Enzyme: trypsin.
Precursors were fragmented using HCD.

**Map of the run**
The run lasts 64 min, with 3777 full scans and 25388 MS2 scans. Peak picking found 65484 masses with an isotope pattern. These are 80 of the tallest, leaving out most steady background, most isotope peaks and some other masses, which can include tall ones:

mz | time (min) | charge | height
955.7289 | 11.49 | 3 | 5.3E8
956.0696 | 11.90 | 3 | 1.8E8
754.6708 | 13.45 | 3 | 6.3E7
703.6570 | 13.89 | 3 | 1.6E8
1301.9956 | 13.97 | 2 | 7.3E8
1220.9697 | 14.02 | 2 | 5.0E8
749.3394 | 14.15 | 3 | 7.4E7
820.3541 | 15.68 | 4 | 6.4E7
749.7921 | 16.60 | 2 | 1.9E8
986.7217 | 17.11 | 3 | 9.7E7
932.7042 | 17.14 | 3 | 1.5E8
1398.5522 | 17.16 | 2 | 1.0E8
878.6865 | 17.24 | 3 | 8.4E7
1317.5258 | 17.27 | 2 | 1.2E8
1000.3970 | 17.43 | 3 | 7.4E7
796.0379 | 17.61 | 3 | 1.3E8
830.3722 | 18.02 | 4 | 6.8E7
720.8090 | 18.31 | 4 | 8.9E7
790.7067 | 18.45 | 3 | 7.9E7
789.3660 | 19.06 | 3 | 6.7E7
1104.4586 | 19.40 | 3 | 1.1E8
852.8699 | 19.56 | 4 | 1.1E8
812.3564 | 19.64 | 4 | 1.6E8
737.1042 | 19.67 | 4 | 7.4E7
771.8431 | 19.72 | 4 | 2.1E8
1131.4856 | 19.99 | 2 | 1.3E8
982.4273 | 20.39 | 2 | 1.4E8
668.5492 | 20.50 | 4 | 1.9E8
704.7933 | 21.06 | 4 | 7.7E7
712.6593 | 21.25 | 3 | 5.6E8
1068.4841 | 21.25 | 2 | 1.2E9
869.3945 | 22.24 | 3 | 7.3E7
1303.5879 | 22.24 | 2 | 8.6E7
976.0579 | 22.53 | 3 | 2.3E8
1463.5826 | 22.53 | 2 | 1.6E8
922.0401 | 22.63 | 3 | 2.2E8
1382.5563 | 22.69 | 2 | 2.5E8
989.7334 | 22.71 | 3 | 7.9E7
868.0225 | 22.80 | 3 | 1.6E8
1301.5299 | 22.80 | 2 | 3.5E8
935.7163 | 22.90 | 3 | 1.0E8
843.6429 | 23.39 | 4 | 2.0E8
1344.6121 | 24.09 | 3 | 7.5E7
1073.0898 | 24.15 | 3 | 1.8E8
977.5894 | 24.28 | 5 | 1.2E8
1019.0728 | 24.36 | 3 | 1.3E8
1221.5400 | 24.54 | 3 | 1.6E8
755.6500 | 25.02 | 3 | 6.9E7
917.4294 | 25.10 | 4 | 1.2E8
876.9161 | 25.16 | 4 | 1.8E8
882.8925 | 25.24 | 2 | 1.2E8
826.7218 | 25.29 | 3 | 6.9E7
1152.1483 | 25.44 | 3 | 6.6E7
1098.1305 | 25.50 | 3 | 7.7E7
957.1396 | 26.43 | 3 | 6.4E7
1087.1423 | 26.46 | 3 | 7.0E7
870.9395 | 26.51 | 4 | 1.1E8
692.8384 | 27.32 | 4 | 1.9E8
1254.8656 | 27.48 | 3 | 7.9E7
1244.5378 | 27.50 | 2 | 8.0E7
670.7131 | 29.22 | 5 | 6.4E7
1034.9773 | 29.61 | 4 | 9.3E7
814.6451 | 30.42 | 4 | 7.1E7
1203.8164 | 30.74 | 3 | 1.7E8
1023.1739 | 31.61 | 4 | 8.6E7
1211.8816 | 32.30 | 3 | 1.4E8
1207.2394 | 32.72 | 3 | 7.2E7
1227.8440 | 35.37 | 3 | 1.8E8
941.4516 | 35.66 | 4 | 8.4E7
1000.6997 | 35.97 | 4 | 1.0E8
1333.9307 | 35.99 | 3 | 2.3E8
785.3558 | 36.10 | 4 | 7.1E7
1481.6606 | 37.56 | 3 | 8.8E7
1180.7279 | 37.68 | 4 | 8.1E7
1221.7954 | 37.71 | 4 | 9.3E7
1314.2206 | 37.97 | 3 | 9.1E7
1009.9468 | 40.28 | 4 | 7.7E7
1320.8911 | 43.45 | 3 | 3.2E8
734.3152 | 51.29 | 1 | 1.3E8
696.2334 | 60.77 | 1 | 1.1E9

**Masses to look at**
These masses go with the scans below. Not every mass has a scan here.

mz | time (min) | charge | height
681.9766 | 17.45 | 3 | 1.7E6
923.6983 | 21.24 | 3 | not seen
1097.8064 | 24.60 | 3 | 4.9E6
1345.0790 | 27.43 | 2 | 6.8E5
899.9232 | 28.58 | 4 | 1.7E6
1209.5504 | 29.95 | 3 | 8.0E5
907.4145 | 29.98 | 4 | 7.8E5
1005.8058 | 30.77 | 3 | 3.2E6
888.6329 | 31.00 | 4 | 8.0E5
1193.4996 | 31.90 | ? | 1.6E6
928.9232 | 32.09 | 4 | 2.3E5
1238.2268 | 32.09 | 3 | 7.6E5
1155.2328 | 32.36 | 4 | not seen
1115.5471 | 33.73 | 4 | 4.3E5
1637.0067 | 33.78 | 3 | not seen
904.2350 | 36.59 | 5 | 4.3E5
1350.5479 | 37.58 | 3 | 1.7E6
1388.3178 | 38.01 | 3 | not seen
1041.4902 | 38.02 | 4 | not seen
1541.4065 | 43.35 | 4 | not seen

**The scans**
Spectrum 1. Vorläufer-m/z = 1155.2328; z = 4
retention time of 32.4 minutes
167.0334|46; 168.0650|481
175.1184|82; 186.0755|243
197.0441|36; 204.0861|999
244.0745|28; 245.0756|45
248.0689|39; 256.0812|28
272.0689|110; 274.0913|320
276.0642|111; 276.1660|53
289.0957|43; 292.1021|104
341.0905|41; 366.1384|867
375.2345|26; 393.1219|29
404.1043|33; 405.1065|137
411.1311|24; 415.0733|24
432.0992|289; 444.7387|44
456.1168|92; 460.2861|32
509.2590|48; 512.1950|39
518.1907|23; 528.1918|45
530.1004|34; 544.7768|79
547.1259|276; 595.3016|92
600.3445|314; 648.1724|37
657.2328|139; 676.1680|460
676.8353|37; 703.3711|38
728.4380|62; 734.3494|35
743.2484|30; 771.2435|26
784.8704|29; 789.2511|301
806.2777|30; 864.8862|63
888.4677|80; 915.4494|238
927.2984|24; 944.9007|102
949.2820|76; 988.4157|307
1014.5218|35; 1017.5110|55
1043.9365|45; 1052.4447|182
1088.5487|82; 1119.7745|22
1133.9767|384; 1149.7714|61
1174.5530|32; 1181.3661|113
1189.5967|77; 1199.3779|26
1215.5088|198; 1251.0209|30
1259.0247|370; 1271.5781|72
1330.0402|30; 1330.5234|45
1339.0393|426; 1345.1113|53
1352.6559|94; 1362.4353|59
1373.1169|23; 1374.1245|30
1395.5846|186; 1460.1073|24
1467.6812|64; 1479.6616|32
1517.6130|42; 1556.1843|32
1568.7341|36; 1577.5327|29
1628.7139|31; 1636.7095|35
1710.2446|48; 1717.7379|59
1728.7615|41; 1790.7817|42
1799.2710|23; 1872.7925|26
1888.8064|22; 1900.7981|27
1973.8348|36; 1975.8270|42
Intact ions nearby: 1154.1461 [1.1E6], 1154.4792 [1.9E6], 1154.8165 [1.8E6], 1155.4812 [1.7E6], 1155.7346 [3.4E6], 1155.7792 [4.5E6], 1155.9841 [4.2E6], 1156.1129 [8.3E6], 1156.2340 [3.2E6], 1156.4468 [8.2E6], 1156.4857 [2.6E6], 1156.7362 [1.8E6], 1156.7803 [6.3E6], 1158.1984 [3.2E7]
Best candidate: GLTFQQNASSMC[+57.0215]VPDQDTAIR plus an N-glycan near 2279 Da; its composition is open, 90%
Annotation: 204.0861 (HexNAc), 366.1384 (HexHexNAc), 168.0650 (HexNAc-2H2O), 274.0913 (NeuAc-H2O), 186.0755 (HexNAc-H2O), 915.4494 (y8), 657.2328 (HexHexNAcNeuAc), 292.1021 (NeuAc), 175.1184 (y1), 1271.5781 (Y1 2+), 528.1918 (Hex2HexNAc), 703.3711 (y6), 1636.7095 (b15), 1014.5218 (y9), 1479.6616 (y13), 460.2861 (y4), 1174.5530 (y10), 1373.1169 (Y2 2+)

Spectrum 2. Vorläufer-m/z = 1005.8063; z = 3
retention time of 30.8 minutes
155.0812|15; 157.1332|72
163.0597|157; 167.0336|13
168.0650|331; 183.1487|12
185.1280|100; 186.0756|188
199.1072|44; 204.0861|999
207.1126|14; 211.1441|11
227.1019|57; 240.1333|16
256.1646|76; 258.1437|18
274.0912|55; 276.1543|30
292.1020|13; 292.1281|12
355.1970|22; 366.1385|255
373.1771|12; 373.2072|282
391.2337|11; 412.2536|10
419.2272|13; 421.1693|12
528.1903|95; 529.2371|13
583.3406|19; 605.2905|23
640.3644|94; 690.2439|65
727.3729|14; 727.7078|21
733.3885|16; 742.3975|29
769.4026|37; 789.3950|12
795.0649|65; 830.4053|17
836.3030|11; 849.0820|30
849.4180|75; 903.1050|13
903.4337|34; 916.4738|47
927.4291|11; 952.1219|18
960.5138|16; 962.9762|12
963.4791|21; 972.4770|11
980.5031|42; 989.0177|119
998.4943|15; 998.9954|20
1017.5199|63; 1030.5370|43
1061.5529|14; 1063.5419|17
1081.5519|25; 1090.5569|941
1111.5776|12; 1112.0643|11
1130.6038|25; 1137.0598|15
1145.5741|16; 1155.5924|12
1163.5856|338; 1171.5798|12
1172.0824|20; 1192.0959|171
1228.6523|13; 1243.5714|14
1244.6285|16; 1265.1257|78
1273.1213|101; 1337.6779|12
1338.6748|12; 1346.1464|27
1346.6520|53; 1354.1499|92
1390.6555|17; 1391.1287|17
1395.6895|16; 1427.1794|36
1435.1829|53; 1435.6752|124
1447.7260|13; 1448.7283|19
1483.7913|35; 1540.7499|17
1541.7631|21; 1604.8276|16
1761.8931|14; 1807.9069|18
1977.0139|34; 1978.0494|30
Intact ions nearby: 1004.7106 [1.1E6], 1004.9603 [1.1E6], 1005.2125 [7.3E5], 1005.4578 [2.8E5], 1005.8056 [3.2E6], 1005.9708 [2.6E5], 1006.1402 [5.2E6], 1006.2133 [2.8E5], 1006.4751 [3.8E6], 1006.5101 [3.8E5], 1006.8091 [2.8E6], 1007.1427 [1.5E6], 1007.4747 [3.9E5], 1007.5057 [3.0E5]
Best candidate: ALAYGEKNLTFEGPLPEK plus an N-glycan near 1038 Da; its composition is open, 90%
Annotation: 204.0861 (HexNAc), 1090.5569 (Y1 2+), 1163.5856 (Y1+Fuc 2+), 168.0650 (HexNAc-2H2O), 373.2072 (y3), 366.1385 (HexHexNAc), 186.0756 (HexNAc-H2O), 1192.0959 (Y2 2+), 1435.6752 (Y5 2+ isotope), 989.0177 (Y0 2+), 1273.1213 (Y3 2+), 185.1280 (b2), 528.1903 (Hex2HexNAc), 640.3644 (y6), 1354.1499 (Y4 2+), 1265.1257 (Y2+Fuc 2+), 256.1646 (b3), 849.4180 (Y3 3+ isotope), 157.1332 (a2), 795.0649 (Y2 3+), 1017.5199 (y9), 227.1019 (internal PE), 1435.1829 (Y5 2+), 916.4738 (y8), 199.1072 (internal PE-CO), 769.4026 (y7), 903.4337 (Y4 3+ isotope), 1977.0139 (Y0), 276.1543 (y2), 849.0820 (Y3 3+), 742.3975 (y13-H2O 2+), 1130.6038 (y10), 605.2905 (b6), 355.1970 (y3-H2O), 727.7078 (Y1 3+ isotope), 583.3406 (y5), 258.1437 (y2-H2O), 830.4053 (b8-NH3), 1604.8276 (b15), 733.3885 (b7), 960.5138 (b9), 155.0812 (internal GP), 727.3729 (Y1 3+), 1061.5529 (b10), 903.1050 (Y4 3+), 419.2272 (b4), 1338.6748 (b12 isotope), 421.1693 (internal AYGE), 1337.6779 (b12), 292.1281 (internal AYG), 183.1487 (internal PL-CO), 391.2337 (a4), 211.1441 (internal PL)

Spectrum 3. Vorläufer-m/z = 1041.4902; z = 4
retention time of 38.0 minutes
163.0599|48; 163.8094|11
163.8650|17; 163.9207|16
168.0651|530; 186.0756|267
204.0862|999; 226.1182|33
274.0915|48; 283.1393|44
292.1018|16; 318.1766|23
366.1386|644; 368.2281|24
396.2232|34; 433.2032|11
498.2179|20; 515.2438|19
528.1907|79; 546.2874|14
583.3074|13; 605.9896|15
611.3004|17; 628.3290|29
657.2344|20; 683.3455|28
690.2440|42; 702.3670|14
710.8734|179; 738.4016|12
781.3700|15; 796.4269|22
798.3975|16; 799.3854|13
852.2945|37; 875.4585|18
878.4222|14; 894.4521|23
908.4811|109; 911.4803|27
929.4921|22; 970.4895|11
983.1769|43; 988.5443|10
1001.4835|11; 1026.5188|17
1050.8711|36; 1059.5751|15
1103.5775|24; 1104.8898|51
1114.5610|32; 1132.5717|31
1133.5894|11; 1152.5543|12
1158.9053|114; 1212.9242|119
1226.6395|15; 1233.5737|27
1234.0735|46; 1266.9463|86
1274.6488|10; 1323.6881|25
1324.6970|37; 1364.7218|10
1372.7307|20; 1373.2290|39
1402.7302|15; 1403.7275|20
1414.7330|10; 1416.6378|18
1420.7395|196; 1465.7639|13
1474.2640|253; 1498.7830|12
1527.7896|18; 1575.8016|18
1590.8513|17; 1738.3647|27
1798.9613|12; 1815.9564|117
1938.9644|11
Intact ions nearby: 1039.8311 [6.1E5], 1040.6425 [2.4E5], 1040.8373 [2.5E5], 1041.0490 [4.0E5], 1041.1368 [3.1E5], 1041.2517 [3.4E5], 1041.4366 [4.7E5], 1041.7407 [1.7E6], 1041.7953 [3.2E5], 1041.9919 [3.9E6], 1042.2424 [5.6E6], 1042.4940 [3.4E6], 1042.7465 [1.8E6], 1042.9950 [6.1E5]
Best candidate: unassigned

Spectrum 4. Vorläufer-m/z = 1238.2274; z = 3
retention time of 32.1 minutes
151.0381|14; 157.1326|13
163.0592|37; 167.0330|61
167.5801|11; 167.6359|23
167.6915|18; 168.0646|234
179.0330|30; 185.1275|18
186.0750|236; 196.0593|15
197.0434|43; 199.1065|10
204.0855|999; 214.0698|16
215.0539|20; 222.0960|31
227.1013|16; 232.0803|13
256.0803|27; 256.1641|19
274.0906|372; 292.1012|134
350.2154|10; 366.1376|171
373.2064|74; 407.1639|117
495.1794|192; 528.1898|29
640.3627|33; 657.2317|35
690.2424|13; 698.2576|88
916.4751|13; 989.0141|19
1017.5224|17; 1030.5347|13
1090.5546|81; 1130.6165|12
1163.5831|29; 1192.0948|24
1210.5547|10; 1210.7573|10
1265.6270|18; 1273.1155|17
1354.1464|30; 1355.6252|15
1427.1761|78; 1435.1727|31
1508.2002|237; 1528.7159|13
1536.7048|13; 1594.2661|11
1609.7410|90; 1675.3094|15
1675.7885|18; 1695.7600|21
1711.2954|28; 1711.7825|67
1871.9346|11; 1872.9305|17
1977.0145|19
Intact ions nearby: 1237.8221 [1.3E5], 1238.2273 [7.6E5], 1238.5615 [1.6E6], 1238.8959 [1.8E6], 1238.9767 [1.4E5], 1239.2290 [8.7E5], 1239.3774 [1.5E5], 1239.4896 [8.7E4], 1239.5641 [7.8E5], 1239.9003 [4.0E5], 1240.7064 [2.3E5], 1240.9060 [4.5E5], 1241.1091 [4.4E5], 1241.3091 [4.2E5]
Best candidate: ALAYGEKN[+1735.6293]LTFEGPLPEK, 90%
Annotation: 204.0855 (HexNAc), 274.0906 (NeuAc-H2O), 186.0750 (HexNAc-H2O), 168.0646 (HexNAc-2H2O), 366.1376 (HexHexNAc), 292.1012 (NeuAc), 1090.5546 (Y1 2+), 373.2064 (y3), 657.2317 (HexHexNAcNeuAc), 640.3627 (y6), 1435.1727 (Y5 2+), 1354.1464 (Y4 2+), 528.1898 (Hex2HexNAc), 1163.5831 (Y1+Fuc 2+), 1192.0948 (Y2 2+), 989.0141 (Y0 2+), 256.1641 (b3), 1977.0145 (Y0), 185.1275 (b2), 1017.5224 (y9), 1273.1155 (Y3 2+), 227.1013 (internal PE), 916.4751 (y8), 157.1326 (a2), 199.1065 (internal PE-CO)

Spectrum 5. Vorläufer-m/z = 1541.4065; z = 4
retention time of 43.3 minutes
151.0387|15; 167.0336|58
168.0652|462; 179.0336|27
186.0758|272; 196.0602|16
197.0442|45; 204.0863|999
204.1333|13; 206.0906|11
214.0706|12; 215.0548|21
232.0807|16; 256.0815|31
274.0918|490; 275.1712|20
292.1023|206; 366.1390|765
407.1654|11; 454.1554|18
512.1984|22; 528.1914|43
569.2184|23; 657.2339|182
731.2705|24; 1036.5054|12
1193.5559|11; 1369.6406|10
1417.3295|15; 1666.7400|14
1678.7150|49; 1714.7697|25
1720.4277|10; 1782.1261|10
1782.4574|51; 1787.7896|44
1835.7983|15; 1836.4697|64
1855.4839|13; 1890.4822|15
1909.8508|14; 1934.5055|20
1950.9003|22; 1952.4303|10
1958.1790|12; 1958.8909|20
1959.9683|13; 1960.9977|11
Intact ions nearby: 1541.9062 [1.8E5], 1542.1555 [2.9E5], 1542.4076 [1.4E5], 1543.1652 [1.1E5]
Best candidate: none found

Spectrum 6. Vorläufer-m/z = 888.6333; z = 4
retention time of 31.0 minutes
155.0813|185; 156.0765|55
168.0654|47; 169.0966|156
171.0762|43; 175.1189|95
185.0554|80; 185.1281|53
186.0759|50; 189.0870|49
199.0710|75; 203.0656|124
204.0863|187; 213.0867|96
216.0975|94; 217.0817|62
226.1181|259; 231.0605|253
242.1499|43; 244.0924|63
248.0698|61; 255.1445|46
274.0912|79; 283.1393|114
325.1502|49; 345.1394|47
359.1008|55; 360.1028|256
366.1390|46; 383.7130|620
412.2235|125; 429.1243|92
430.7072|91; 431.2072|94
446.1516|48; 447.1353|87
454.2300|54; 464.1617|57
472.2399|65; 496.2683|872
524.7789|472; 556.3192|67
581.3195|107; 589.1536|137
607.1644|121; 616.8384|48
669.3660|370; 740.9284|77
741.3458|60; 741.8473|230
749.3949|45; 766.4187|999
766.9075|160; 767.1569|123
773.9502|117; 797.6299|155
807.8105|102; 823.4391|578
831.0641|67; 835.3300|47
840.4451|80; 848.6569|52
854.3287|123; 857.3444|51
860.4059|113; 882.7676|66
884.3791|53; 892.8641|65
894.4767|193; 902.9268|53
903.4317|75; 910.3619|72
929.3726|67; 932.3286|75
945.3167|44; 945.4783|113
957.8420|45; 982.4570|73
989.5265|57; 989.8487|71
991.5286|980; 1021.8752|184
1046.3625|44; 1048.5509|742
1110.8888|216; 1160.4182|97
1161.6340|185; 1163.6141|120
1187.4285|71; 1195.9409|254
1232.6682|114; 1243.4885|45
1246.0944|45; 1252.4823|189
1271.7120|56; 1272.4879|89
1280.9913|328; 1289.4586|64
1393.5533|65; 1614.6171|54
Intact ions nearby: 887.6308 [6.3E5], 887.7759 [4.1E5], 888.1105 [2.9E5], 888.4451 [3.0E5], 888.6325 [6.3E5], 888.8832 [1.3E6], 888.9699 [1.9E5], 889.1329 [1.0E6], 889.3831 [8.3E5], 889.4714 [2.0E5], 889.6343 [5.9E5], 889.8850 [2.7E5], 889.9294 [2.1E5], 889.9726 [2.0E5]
Best candidate: DDESC[+57.0215]PDLPHSC[+57.0215]SC[+57.0215]SETNEVALGPAGPP[+15.9949]GGPGLR, 80% or DDESC[+57.0215]PDLPHSC[+57.0215]SC[+57.0215]SETNEVALGPAGPPGGP[+15.9949]GLR, 5%
The fragments leave the site open.
Annotation (top candidate): 766.4187 (y8), 991.5286 (y11), 496.2683 (y11 2+), 1048.5509 (y12), 383.7130 (y8 2+), 823.4391 (y9), 524.7789 (y12 2+), 669.3660 (y7), 1280.9913 (b23 2+), 226.1181 (internal GPA), 360.1028 (b3), 1195.9409 (b21 2+), 231.0605 (b2), 1110.8888 (b19 2+), 894.4767 (y10), 1252.4823 (b22 2+), 155.0813 (internal GP), 1161.6340 (y13), 169.0966 (internal PA), 589.1536 (b5-H2O), 412.2235 (y9 2+), 203.0656 (a2), 607.1644 (b5), 1232.6682 (y14), 283.1393 (internal GPAG), 581.3195 (y13 2+), 1160.4182 (b20 2+), 213.0867 (internal PD), 175.1189 (y1), 216.0975 (internal TN), 429.1243 (b4-H2O), 1272.4879 (b23-NH3 2+), 447.1353 (b4), 199.0710 (internal ES-H2O), 932.3286 (b8), 982.4570 (y29 3+), 1187.4285 (b21-NH3 2+), 556.3192 (y6), 1393.5533 (b26 2+), 244.0924 (internal NE), 217.0817 (internal ES), 248.0698 (internal SC[+57.0215]), 884.3791 (prec-NH3 4+), 185.1281 (internal AL), 325.1502 (internal GPP[+15.9949]G), 189.0870 (internal ES-CO), 616.8384 (y14 2+), 345.1394 (internal ETN), 749.3949 (y8-NH3), 1243.4885 (b22-H2O 2+), 1046.3625 (b18 2+), 171.0762 (internal P[+15.9949]G), 242.1499 (internal ALG)

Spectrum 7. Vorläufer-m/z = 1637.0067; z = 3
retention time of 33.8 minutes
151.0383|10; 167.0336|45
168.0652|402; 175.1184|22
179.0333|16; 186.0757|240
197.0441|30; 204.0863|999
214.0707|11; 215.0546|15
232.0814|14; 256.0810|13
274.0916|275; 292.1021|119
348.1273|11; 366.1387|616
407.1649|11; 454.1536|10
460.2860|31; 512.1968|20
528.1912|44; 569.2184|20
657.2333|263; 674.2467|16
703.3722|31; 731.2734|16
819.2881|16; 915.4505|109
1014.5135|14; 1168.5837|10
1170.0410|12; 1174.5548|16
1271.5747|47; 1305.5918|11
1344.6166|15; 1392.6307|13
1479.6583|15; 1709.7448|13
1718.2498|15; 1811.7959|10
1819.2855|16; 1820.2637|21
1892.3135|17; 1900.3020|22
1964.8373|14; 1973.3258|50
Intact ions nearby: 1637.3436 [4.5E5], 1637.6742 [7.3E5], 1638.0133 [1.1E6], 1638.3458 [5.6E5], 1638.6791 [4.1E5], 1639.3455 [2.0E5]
Best candidate: GLTFQQNASSMC[+57.0215]VPDQDTAIR, glycosylated (about 2570 Da of glycan, composition uncertain), 90%
Annotation: 204.0863 (HexNAc), 366.1387 (HexHexNAc), 168.0652 (HexNAc-2H2O), 274.0916 (NeuAc-H2O), 657.2333 (HexHexNAcNeuAc), 186.0757 (HexNAc-H2O), 292.1021 (NeuAc), 915.4505 (y8), 1271.5747 (Y1 2+), 528.1912 (Hex2HexNAc), 460.2860 (y4), 703.3722 (y6), 175.1184 (y1), 1174.5548 (y10), 1479.6583 (y13), 1014.5135 (y9), 1392.6307 (y12), 1170.0410 (Y0 2+), 1305.5918 (y11)

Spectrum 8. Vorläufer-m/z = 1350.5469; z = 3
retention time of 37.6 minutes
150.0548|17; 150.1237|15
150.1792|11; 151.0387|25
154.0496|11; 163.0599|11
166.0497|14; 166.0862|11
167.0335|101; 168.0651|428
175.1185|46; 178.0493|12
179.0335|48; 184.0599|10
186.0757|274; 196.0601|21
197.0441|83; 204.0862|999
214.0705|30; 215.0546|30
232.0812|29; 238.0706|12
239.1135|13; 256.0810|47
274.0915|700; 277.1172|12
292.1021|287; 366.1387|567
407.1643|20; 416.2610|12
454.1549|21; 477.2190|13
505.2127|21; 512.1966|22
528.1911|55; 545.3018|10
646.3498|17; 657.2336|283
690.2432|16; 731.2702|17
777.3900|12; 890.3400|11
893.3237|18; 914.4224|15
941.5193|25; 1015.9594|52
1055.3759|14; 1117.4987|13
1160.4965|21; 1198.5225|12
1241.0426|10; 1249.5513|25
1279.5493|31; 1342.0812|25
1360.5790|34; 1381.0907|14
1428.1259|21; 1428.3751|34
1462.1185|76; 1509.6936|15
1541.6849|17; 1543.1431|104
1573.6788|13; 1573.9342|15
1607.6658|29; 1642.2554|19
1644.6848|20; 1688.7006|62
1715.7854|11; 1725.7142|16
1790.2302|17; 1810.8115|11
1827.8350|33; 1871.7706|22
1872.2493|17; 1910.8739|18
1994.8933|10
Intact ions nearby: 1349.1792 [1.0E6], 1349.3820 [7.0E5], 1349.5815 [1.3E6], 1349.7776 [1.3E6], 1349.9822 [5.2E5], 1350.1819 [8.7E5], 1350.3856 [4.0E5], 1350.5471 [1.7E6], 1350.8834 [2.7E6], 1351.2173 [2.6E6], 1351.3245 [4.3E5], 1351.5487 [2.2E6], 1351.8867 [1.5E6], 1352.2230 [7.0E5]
Best candidate: GTFTDC[+57.0215]ALAN[+2221.7878]MTEQIR, 90%
Annotation: 204.0862 (HexNAc), 274.0915 (NeuAc-H2O), 366.1387 (HexHexNAc), 168.0651 (HexNAc-2H2O), 292.1021 (NeuAc), 657.2336 (HexHexNAcNeuAc), 186.0757 (HexNAc-H2O), 528.1911 (Hex2HexNAc), 1015.9594 (Y1 2+), 175.1185 (y1), 1360.5790 (Y5 2+), 1827.8350 (Y0), 1279.5493 (Y4 2+), 512.1966 (HexHexNAcFuc), 646.3498 (y5), 914.4224 (Y0 2+), 1117.4987 (Y2 2+), 1198.5225 (Y3 2+), 416.2610 (y3), 777.3900 (y6), 545.3018 (y4)

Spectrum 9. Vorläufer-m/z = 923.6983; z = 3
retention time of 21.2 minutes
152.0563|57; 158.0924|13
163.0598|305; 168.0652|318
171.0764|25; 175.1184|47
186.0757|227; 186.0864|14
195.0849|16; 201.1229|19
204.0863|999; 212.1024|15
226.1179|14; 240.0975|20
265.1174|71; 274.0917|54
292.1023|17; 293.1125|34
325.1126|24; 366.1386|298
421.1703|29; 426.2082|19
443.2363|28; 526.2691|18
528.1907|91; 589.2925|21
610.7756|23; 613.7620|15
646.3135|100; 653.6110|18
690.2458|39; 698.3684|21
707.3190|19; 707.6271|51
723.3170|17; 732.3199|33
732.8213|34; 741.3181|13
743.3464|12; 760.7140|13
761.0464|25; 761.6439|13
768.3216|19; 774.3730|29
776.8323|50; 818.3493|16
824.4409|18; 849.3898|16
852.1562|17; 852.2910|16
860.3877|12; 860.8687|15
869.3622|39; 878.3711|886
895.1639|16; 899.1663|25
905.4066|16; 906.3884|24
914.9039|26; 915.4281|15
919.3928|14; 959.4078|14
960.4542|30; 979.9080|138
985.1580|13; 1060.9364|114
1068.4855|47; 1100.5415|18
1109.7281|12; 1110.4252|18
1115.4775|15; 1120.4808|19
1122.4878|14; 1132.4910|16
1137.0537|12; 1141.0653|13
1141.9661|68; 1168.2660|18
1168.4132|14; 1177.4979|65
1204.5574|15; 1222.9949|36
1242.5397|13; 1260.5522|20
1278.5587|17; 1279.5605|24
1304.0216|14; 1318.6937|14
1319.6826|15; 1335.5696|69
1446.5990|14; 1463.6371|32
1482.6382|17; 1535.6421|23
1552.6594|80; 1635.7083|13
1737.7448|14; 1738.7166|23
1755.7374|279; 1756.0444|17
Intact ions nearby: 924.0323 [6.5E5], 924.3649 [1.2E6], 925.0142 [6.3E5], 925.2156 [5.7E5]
Best candidate: YEQGTGC[+57.0215]WQGPNR with an N-glycan of about 1216 Da, composition not settled, 90%
Annotation: 204.0863 (HexNAc), 878.3711 (Y1 2+), 168.0652 (HexNAc-2H2O), 366.1386 (HexHexNAc), 1755.7374 (Y1), 186.0757 (HexNAc-H2O), 979.9080 (Y2 2+), 1060.9364 (Y3 2+), 528.1907 (Hex2HexNAc), 1552.6594 (Y0), 265.1174 (a2), 1141.9661 (Y4 2+), 707.6271 (Y3 3+), 776.8323 (Y0 2+), 175.1184 (y1), 1222.9949 (Y5 2+), 293.1125 (b2), 421.1703 (b3), 443.2363 (y4), 1260.5522 (y11), 426.2082 (y4-NH3), 653.6110 (Y2 3+), 1110.4252 (b9), 1132.4910 (y10), 212.1024 (internal PN), 186.0864 (internal QG), 158.0924 (y1-NH3), 761.6439 (Y4 3+), 1242.5397 (y11-H2O)

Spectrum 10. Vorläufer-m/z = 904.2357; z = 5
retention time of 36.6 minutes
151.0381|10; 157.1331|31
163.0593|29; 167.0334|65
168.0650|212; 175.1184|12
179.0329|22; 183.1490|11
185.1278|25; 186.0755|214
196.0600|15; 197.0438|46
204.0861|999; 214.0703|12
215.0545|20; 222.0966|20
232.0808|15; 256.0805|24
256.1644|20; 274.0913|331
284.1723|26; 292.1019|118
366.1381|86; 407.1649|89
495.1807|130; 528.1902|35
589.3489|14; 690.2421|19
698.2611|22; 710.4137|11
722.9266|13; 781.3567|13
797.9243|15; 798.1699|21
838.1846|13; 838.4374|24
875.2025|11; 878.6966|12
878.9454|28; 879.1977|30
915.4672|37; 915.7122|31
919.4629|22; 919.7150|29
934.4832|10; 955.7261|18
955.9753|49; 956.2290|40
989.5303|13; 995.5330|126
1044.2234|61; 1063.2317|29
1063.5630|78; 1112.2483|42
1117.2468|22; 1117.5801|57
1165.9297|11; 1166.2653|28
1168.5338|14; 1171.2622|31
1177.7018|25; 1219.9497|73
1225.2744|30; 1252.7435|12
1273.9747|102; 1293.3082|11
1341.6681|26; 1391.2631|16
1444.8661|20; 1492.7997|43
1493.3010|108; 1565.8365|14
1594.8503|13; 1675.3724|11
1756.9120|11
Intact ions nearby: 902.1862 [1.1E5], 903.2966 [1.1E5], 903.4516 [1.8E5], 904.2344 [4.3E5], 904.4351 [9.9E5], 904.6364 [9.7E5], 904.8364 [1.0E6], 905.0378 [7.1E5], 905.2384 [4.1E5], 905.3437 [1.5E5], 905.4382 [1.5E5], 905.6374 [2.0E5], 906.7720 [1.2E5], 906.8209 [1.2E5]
Best candidate: ALAYGEKN[+1735.6293]LTFEGPLPEKIELLAHK, 90%
Annotation: 204.0861 (HexNAc), 274.0913 (NeuAc-H2O), 186.0755 (HexNAc-H2O), 168.0650 (HexNAc-2H2O), 995.5330 (Y1 3+), 292.1019 (NeuAc), 1493.3010 (Y1 2+ isotope), 366.1381 (HexHexNAc), 1063.5630 (Y2 3+ isotope), 1044.2234 (Y1+Fuc 3+), 1117.5801 (Y3 3+ isotope), 1492.7997 (Y1 2+), 528.1902 (Hex2HexNAc), 157.1331 (a2), 1171.2622 (Y4 3+), 879.1977 (Y4 4+ 2nd isotope), 1225.2744 (Y5 3+), 1063.2317 (Y2 3+), 878.9454 (Y4 4+ isotope), 284.1723 (y2), 1177.7018 (y10), 185.1278 (b2), 838.4374 (Y3 4+ isotope), 1117.2468 (Y3 3+), 1444.8661 (y13), 256.1644 (b3), 1391.2631 (Y0 2+), 589.3489 (y10 2+), 1565.8365 (Y1+Fuc 2+), 838.1846 (Y3 4+), 722.9266 (y13 2+), 878.6966 (Y4 4+), 710.4137 (y6), 1675.3724 (Y3 2+)

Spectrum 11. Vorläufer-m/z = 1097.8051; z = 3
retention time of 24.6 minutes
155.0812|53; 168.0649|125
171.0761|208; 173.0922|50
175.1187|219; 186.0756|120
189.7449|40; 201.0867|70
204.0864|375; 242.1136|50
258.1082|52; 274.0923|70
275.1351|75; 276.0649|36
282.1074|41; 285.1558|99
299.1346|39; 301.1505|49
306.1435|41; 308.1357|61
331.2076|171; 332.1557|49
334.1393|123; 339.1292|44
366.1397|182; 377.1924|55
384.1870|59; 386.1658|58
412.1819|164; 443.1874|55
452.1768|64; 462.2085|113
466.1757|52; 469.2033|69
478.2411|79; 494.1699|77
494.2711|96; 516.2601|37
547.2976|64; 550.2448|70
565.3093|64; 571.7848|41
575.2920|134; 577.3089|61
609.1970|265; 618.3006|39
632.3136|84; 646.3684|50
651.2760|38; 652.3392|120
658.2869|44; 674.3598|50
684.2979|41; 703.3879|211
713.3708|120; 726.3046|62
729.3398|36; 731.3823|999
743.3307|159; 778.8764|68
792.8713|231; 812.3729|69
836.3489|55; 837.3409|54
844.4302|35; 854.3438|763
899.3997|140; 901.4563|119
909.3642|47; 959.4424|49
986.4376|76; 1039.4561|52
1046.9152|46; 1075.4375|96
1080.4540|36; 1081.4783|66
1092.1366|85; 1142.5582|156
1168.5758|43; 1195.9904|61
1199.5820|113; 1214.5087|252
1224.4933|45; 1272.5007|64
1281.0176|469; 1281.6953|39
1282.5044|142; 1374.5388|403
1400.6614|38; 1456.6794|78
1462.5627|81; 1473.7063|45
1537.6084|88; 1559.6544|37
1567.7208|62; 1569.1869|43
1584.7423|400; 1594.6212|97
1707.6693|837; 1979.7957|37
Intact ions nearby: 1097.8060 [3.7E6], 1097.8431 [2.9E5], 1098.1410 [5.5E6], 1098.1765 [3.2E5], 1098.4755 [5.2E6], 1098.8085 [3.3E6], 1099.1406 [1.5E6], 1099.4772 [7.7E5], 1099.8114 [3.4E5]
Best candidate: GPP[+15.9949]GHLGVP[+15.9949]GP[+15.9949]QGP[+15.9949]SGQP[+15.9949]GYC[+57.0215]DP[+15.9949]SSC[+57.0215]SAYGVR, 65% or GP[+15.9949]PGHLGVP[+15.9949]GP[+15.9949]QGP[+15.9949]SGQP[+15.9949]GYC[+57.0215]DP[+15.9949]SSC[+57.0215]SAYGVR, 5% or another sequence or form, 30%
The fragments leave the site open.
Annotation (top candidate): 731.3823 (b8), 1707.6693 (y15), 854.3438 (y15 2+), 1281.0176 (y24 2+), 1374.5388 (y12), 1584.7423 (b17), 609.1970 (internal P[+15.9949]GYC[+57.0215]D), 1214.5087 (y11), 792.8713 (b17 2+), 175.1187 (y1), 703.3879 (a8), 171.0761 (internal P[+15.9949]G), 331.2076 (y3), 412.1819 (internal P[+15.9949]GP[+15.9949]Q), 1142.5582 (b12), 899.3997 (y8), 575.2920 (b6), 334.1393 (internal P[+15.9949]GY), 713.3708 (b8-H2O), 652.3392 (y6), 901.4563 (b10), 462.2085 (b5), 1199.5820 (b13), 1594.6212 (y14), 494.2711 (y4), 1075.4375 (y20 2+), 1537.6084 (y13), 1092.1366 (prec-NH3 3+), 632.3136 (b7), 478.2411 (internal P[+15.9949]GHLG), 1456.6794 (b16), 494.1699 (internal P[+15.9949]GYC[+57.0215]), 986.4376 (y9), 550.2448 (y10 2+), 201.0867 (internal P[+15.9949]S), 469.2033 (internal P[+15.9949]GP[+15.9949]QG), 812.3729 (y7), 1081.4783 (y10-H2O), 1272.5007 (y24-NH3 2+), 565.3093 (y5), 547.2976 (a6), 1567.7208 (b17-NH3), 1195.9904 (y22 2+), 308.1357 (internal P[+15.9949]GH), 577.3089 (internal P[+15.9949]GHLGV), 386.1658 (internal QGP[+15.9949]S), 155.0812 (b2), 1039.4561 (b21 2+), 258.1082 (internal GP[+15.9949]S), 242.1136 (internal P[+15.9949]Q), 173.0922 (internal P[+15.9949]S-CO), 959.4424 (b20 2+), 909.3642 (y16-H2O 2+), 1046.9152 (y19 2+), 1224.4933 (y23 2+), 571.7848 (b12 2+), 299.1346 (internal GP[+15.9949]Q), 1979.7957 (y18), 276.0649 (internal C[+57.0215]D), 844.4302 (b9)

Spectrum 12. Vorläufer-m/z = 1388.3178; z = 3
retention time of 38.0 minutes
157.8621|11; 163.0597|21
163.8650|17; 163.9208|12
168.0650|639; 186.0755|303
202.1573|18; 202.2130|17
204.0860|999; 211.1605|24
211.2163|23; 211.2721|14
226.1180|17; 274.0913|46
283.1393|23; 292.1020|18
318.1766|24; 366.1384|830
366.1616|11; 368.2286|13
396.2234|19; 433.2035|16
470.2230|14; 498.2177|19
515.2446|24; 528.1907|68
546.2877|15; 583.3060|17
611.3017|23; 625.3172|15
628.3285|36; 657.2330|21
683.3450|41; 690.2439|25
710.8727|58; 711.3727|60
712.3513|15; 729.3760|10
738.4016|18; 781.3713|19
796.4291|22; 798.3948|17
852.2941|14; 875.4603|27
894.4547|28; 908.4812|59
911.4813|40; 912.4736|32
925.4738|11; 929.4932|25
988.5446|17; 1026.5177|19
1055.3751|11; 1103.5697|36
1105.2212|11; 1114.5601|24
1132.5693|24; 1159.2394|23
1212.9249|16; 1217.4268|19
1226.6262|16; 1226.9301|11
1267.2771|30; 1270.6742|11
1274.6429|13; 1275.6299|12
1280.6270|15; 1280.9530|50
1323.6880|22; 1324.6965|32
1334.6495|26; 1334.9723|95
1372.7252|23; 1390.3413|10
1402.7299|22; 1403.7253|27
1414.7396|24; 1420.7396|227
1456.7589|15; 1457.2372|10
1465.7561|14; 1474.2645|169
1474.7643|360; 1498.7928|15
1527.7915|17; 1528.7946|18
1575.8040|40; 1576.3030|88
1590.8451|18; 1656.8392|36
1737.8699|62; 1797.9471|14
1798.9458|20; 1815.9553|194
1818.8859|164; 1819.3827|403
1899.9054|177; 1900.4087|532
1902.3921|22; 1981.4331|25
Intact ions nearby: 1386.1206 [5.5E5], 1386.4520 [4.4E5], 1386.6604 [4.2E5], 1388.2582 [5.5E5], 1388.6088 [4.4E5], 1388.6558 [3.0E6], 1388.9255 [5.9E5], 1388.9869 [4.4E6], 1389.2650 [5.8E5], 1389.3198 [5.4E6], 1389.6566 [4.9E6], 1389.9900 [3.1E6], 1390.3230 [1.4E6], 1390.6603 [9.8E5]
Best candidate: no reliable match

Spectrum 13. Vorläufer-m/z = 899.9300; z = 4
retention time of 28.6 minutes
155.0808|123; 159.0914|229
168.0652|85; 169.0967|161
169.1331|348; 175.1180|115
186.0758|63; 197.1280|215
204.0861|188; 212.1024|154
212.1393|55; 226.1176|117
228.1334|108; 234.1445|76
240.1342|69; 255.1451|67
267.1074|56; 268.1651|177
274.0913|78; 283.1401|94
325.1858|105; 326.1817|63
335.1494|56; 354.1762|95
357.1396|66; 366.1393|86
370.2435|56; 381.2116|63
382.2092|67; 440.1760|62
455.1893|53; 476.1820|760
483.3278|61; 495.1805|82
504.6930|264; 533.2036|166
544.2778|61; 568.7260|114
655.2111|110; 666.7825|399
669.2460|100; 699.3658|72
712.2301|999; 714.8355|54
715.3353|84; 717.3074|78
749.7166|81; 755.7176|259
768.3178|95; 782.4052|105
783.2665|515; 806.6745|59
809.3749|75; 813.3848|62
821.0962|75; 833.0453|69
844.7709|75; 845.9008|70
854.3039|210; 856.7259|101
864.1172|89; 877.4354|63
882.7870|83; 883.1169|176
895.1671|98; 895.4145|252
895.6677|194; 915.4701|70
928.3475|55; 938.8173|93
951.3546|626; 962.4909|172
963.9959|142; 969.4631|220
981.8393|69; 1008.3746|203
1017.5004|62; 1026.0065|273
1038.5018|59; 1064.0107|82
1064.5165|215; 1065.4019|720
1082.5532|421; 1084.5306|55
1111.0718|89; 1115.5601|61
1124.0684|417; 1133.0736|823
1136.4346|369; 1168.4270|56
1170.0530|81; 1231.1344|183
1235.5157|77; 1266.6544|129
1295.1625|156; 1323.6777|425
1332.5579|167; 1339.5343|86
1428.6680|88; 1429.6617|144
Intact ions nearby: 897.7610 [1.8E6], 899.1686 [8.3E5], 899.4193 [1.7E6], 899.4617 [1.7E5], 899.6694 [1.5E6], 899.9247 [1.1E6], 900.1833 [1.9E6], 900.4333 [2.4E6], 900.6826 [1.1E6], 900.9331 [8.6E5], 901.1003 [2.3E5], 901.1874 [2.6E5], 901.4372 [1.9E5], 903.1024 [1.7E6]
Best candidate: KLQLGTSQEGQGQTASHGELLTPVAGGPAAGC[+57.0215]C[+57.0215]C[+57.0215]R, 99%
Annotation: 712.2301 (y5), 1133.0736 (b22 2+), 476.1820 (y8 2+), 1065.4019 (y10), 951.3546 (y8), 783.2665 (y6), 1323.6777 (b27 2+), 1082.5532 (b21 2+), 1124.0684 (b22-H2O 2+), 666.7825 (y13 2+), 1136.4346 (y11), 169.1331 (internal PV-CO), 1026.0065 (b20 2+), 504.6930 (y9 2+), 755.7176 (b22 3+), 895.4145 (prec-H2O 4+), 969.4631 (b19 2+), 197.1280 (internal PV), 854.3039 (y7), 1008.3746 (y9), 895.6677 (prec-NH3 4+), 1231.1344 (b24 2+), 268.1651 (internal PVA), 883.1169 (b27 3+ isotope), 962.4909 (b30 3+), 1332.5579 (y13), 533.2036 (y10 2+), 169.0967 (internal PA), 1295.1625 (b26 2+), 212.1024 (internal GGP), 1266.6544 (b25 2+), 155.0808 (internal GP), 226.1176 (internal GPA), 175.1180 (y1), 568.7260 (y11 2+), 655.2111 (y4), 228.1334 (internal VAG), 325.1858 (internal PVAG), 283.1401 (internal AGGP), 938.8173 (b29 3+), 882.7870 (b27 3+), 495.1805 (y3), 717.3074 (y14 2+), 1235.5157 (y12), 844.7709 (b25 3+), 821.0962 (b24 3+), 240.1342 (internal PAA), 382.2092 (internal PVAGG), 1017.5004 (b20-NH3 2+), 483.3278 (b4), 370.2435 (b3), 335.1494 (y2)

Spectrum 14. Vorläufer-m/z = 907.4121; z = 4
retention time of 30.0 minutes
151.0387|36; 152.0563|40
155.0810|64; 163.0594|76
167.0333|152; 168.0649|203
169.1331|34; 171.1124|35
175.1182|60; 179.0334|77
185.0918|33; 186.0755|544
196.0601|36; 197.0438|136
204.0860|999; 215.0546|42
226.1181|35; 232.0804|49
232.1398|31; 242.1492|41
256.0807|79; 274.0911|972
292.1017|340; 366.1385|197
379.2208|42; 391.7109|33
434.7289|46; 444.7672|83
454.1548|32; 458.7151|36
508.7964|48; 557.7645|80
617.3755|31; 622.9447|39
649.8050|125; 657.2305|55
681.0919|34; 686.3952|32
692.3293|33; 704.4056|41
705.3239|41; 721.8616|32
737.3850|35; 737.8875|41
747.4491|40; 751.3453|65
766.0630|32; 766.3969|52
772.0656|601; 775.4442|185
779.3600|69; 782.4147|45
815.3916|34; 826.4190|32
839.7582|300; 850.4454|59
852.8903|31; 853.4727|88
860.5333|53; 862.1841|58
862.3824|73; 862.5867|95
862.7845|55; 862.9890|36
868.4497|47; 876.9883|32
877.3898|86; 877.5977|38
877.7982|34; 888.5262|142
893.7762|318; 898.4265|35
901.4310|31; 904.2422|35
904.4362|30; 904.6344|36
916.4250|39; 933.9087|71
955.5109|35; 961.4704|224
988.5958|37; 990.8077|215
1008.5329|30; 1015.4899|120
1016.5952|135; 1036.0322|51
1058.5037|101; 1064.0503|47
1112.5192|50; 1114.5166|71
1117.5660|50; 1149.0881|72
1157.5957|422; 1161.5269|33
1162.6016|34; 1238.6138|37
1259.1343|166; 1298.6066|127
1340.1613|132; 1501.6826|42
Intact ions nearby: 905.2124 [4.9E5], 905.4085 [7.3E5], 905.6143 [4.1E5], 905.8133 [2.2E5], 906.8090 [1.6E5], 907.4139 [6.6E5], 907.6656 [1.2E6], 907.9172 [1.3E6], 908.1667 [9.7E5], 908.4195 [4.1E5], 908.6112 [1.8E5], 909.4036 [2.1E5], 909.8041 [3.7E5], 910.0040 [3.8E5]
Best candidate: RTFVLSALQPSPTHSSSNTQR, carrying O-linked sugar of composition HexNAc2Hex2NeuAc2 (+1312.455 Da) at an undetermined site, 90%
Annotation: 204.0860 (HexNAc), 274.0911 (NeuAc-H2O), 772.0656 (Y0 3+), 186.0755 (HexNAc-H2O), 1157.5957 (Y0 2+), 292.1017 (NeuAc), 839.7582 (Y1 3+), 168.0649 (HexNAc-2H2O), 366.1385 (HexHexNAc), 775.4442 (b7), 1259.1343 (Y1 2+), 888.5262 (b8), 1298.6066 (y12), 649.8050 (y12 2+), 444.7672 (b8 2+), 557.7645 (y10 2+), 1114.5166 (y10), 779.3600 (y7), 175.1182 (y1), 657.2305 (HexHexNAcNeuAc), 860.5333 (a8), 508.7964 (b9 2+), 379.2208 (b7-H2O 2+), 705.3239 (y13-NH3 2+), 704.4056 (b6), 242.1492 (internal LQ), 747.4491 (a7), 916.4250 (y8), 458.7151 (y8 2+), 226.1181 (internal QP), 185.0918 (internal PS), 692.3293 (y6), 686.3952 (b6-H2O), 617.3755 (b5)

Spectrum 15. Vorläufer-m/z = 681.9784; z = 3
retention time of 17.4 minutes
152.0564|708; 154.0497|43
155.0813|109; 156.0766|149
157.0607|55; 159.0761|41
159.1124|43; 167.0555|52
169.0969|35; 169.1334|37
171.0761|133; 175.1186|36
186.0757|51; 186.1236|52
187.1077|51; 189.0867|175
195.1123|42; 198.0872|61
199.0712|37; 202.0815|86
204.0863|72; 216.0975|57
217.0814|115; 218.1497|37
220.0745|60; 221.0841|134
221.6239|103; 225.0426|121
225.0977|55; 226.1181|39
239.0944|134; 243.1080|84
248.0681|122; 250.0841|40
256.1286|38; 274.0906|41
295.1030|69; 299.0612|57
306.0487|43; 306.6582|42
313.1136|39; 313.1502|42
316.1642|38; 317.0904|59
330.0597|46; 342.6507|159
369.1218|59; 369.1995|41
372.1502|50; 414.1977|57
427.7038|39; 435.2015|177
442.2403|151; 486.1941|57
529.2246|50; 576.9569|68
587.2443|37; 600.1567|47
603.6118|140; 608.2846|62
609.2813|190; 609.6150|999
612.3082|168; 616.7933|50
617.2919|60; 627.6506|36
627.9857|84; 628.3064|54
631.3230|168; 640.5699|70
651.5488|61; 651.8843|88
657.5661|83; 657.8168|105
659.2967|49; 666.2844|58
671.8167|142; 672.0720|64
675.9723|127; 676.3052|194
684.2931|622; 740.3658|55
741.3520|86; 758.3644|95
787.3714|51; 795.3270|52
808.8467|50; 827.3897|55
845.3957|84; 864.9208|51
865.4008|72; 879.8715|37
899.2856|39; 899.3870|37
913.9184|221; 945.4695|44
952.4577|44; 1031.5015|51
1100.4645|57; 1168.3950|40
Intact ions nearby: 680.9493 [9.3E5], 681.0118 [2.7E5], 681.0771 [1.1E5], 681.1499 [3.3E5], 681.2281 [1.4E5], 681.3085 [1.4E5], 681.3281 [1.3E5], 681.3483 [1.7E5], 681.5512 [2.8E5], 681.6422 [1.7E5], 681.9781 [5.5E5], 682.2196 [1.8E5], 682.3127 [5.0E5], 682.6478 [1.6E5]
Best candidate: AGKEESGVSVSNSQPTNESH, 99%
Annotation: 684.2931 (y6), 676.3052 (prec-NH3 3+), 342.6507 (y6 2+), 156.0766 (y1), 671.8167 (b14-H2O 2+), 675.9723 (prec-H2O 3+), 758.3644 (b8), 741.3520 (b8-NH3), 243.1080 (y2), 845.3957 (b9), 608.2846 (b13-NH3 2+), 617.2919 (b13 2+ isotope), 666.2844 (y6-H2O), 414.1977 (b9-H2O 2+), 1100.4645 (y10), 486.1941 (y4), 827.3897 (b9-H2O), 225.0977 (y2-H2O), 740.3658 (b8-H2O), 795.3270 (y7-NH3), 1031.5015 (b11), 616.7933 (b13 2+), 372.1502 (y3), 529.2246 (internal PTNES), 659.2967 (b7), 313.1502 (internal SQP), 899.3870 (y8), 587.2443 (y5)

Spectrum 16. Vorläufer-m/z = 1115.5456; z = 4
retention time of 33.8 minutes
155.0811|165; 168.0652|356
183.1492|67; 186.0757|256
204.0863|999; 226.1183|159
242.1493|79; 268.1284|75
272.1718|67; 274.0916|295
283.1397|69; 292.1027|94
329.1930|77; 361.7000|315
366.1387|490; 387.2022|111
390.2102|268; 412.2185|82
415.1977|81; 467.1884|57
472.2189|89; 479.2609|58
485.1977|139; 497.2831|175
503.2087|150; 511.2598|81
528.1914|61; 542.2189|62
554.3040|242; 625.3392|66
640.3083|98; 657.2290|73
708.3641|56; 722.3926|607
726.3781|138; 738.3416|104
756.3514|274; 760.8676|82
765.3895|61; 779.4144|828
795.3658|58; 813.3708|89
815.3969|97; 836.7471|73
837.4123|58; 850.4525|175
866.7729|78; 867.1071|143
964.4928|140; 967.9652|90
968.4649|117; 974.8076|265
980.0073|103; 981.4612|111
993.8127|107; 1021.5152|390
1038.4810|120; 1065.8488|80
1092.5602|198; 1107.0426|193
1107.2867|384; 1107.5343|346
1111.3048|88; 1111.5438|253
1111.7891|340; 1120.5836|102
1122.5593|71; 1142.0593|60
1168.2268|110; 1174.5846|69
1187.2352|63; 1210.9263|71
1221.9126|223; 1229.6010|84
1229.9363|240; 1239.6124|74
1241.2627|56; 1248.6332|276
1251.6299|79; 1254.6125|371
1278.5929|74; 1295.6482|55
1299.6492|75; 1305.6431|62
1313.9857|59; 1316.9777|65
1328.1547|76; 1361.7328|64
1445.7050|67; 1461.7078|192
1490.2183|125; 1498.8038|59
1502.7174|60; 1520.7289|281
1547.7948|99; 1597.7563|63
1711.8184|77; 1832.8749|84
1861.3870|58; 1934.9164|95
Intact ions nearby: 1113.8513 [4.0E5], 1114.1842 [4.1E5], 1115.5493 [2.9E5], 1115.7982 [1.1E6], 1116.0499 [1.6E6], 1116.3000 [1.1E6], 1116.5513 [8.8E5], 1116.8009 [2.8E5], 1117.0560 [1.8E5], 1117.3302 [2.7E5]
Best candidate: no peptide assigned

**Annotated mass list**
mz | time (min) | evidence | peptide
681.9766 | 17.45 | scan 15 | AGKEESGVSVSNSQPTNESH
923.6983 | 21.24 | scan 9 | YEQGTGC[+57.0215]WQGPNR, glycosylated (about 1216 Da of glycan, composition uncertain)
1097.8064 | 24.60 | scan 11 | GPP[+15.9949]GHLGVP[+15.9949]GP[+15.9949]QGP[+15.9949]SGQP[+15.9949]GYC[+57.0215]DP[+15.9949]SSC[+57.0215]SAYGVR (uncertain)
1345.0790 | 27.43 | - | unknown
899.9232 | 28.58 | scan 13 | KLQLGTSQEGQGQTASHGELLTPVAGGPAAGC[+57.0215]C[+57.0215]C[+57.0215]R
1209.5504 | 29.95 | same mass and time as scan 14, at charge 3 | RTFVLSALQPSPTHSSSNTQR plus O-linked sugar of composition HexNAc2Hex2NeuAc2 (+1312.455 Da), site not determined
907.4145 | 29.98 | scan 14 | RTFVLSALQPSPTHSSSNTQR with O-linked sugar of composition HexNAc2Hex2NeuAc2 (+1312.455 Da) (unlocalised)
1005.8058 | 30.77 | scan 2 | ALAYGEKNLTFEGPLPEK with an N-glycan of about 1038 Da, composition not settled
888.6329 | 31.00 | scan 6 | DDESC[+57.0215]PDLPHSC[+57.0215]SC[+57.0215]SETNEVALGPAGPP[+15.9949]GGPGLR (site uncertain)
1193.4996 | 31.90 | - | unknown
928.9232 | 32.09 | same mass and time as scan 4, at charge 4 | ALAYGEKN[+1735.6293]LTFEGPLPEK
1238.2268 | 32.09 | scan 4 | ALAYGEKN[+1735.6293]LTFEGPLPEK
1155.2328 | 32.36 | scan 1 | GLTFQQNASSMC[+57.0215]VPDQDTAIR plus an N-glycan near 2279 Da; its composition is open
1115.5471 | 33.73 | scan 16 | unknown
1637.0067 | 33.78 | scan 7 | GLTFQQNASSMC[+57.0215]VPDQDTAIR plus an N-glycan near 2570 Da; its composition is open
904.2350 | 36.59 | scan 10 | ALAYGEKN[+1735.6293]LTFEGPLPEKIELLAHK
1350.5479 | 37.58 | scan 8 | GTFTDC[+57.0215]ALAN[+2221.7878]MTEQIR
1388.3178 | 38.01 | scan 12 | unknown
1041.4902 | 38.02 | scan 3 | unknown
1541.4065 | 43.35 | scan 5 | unknown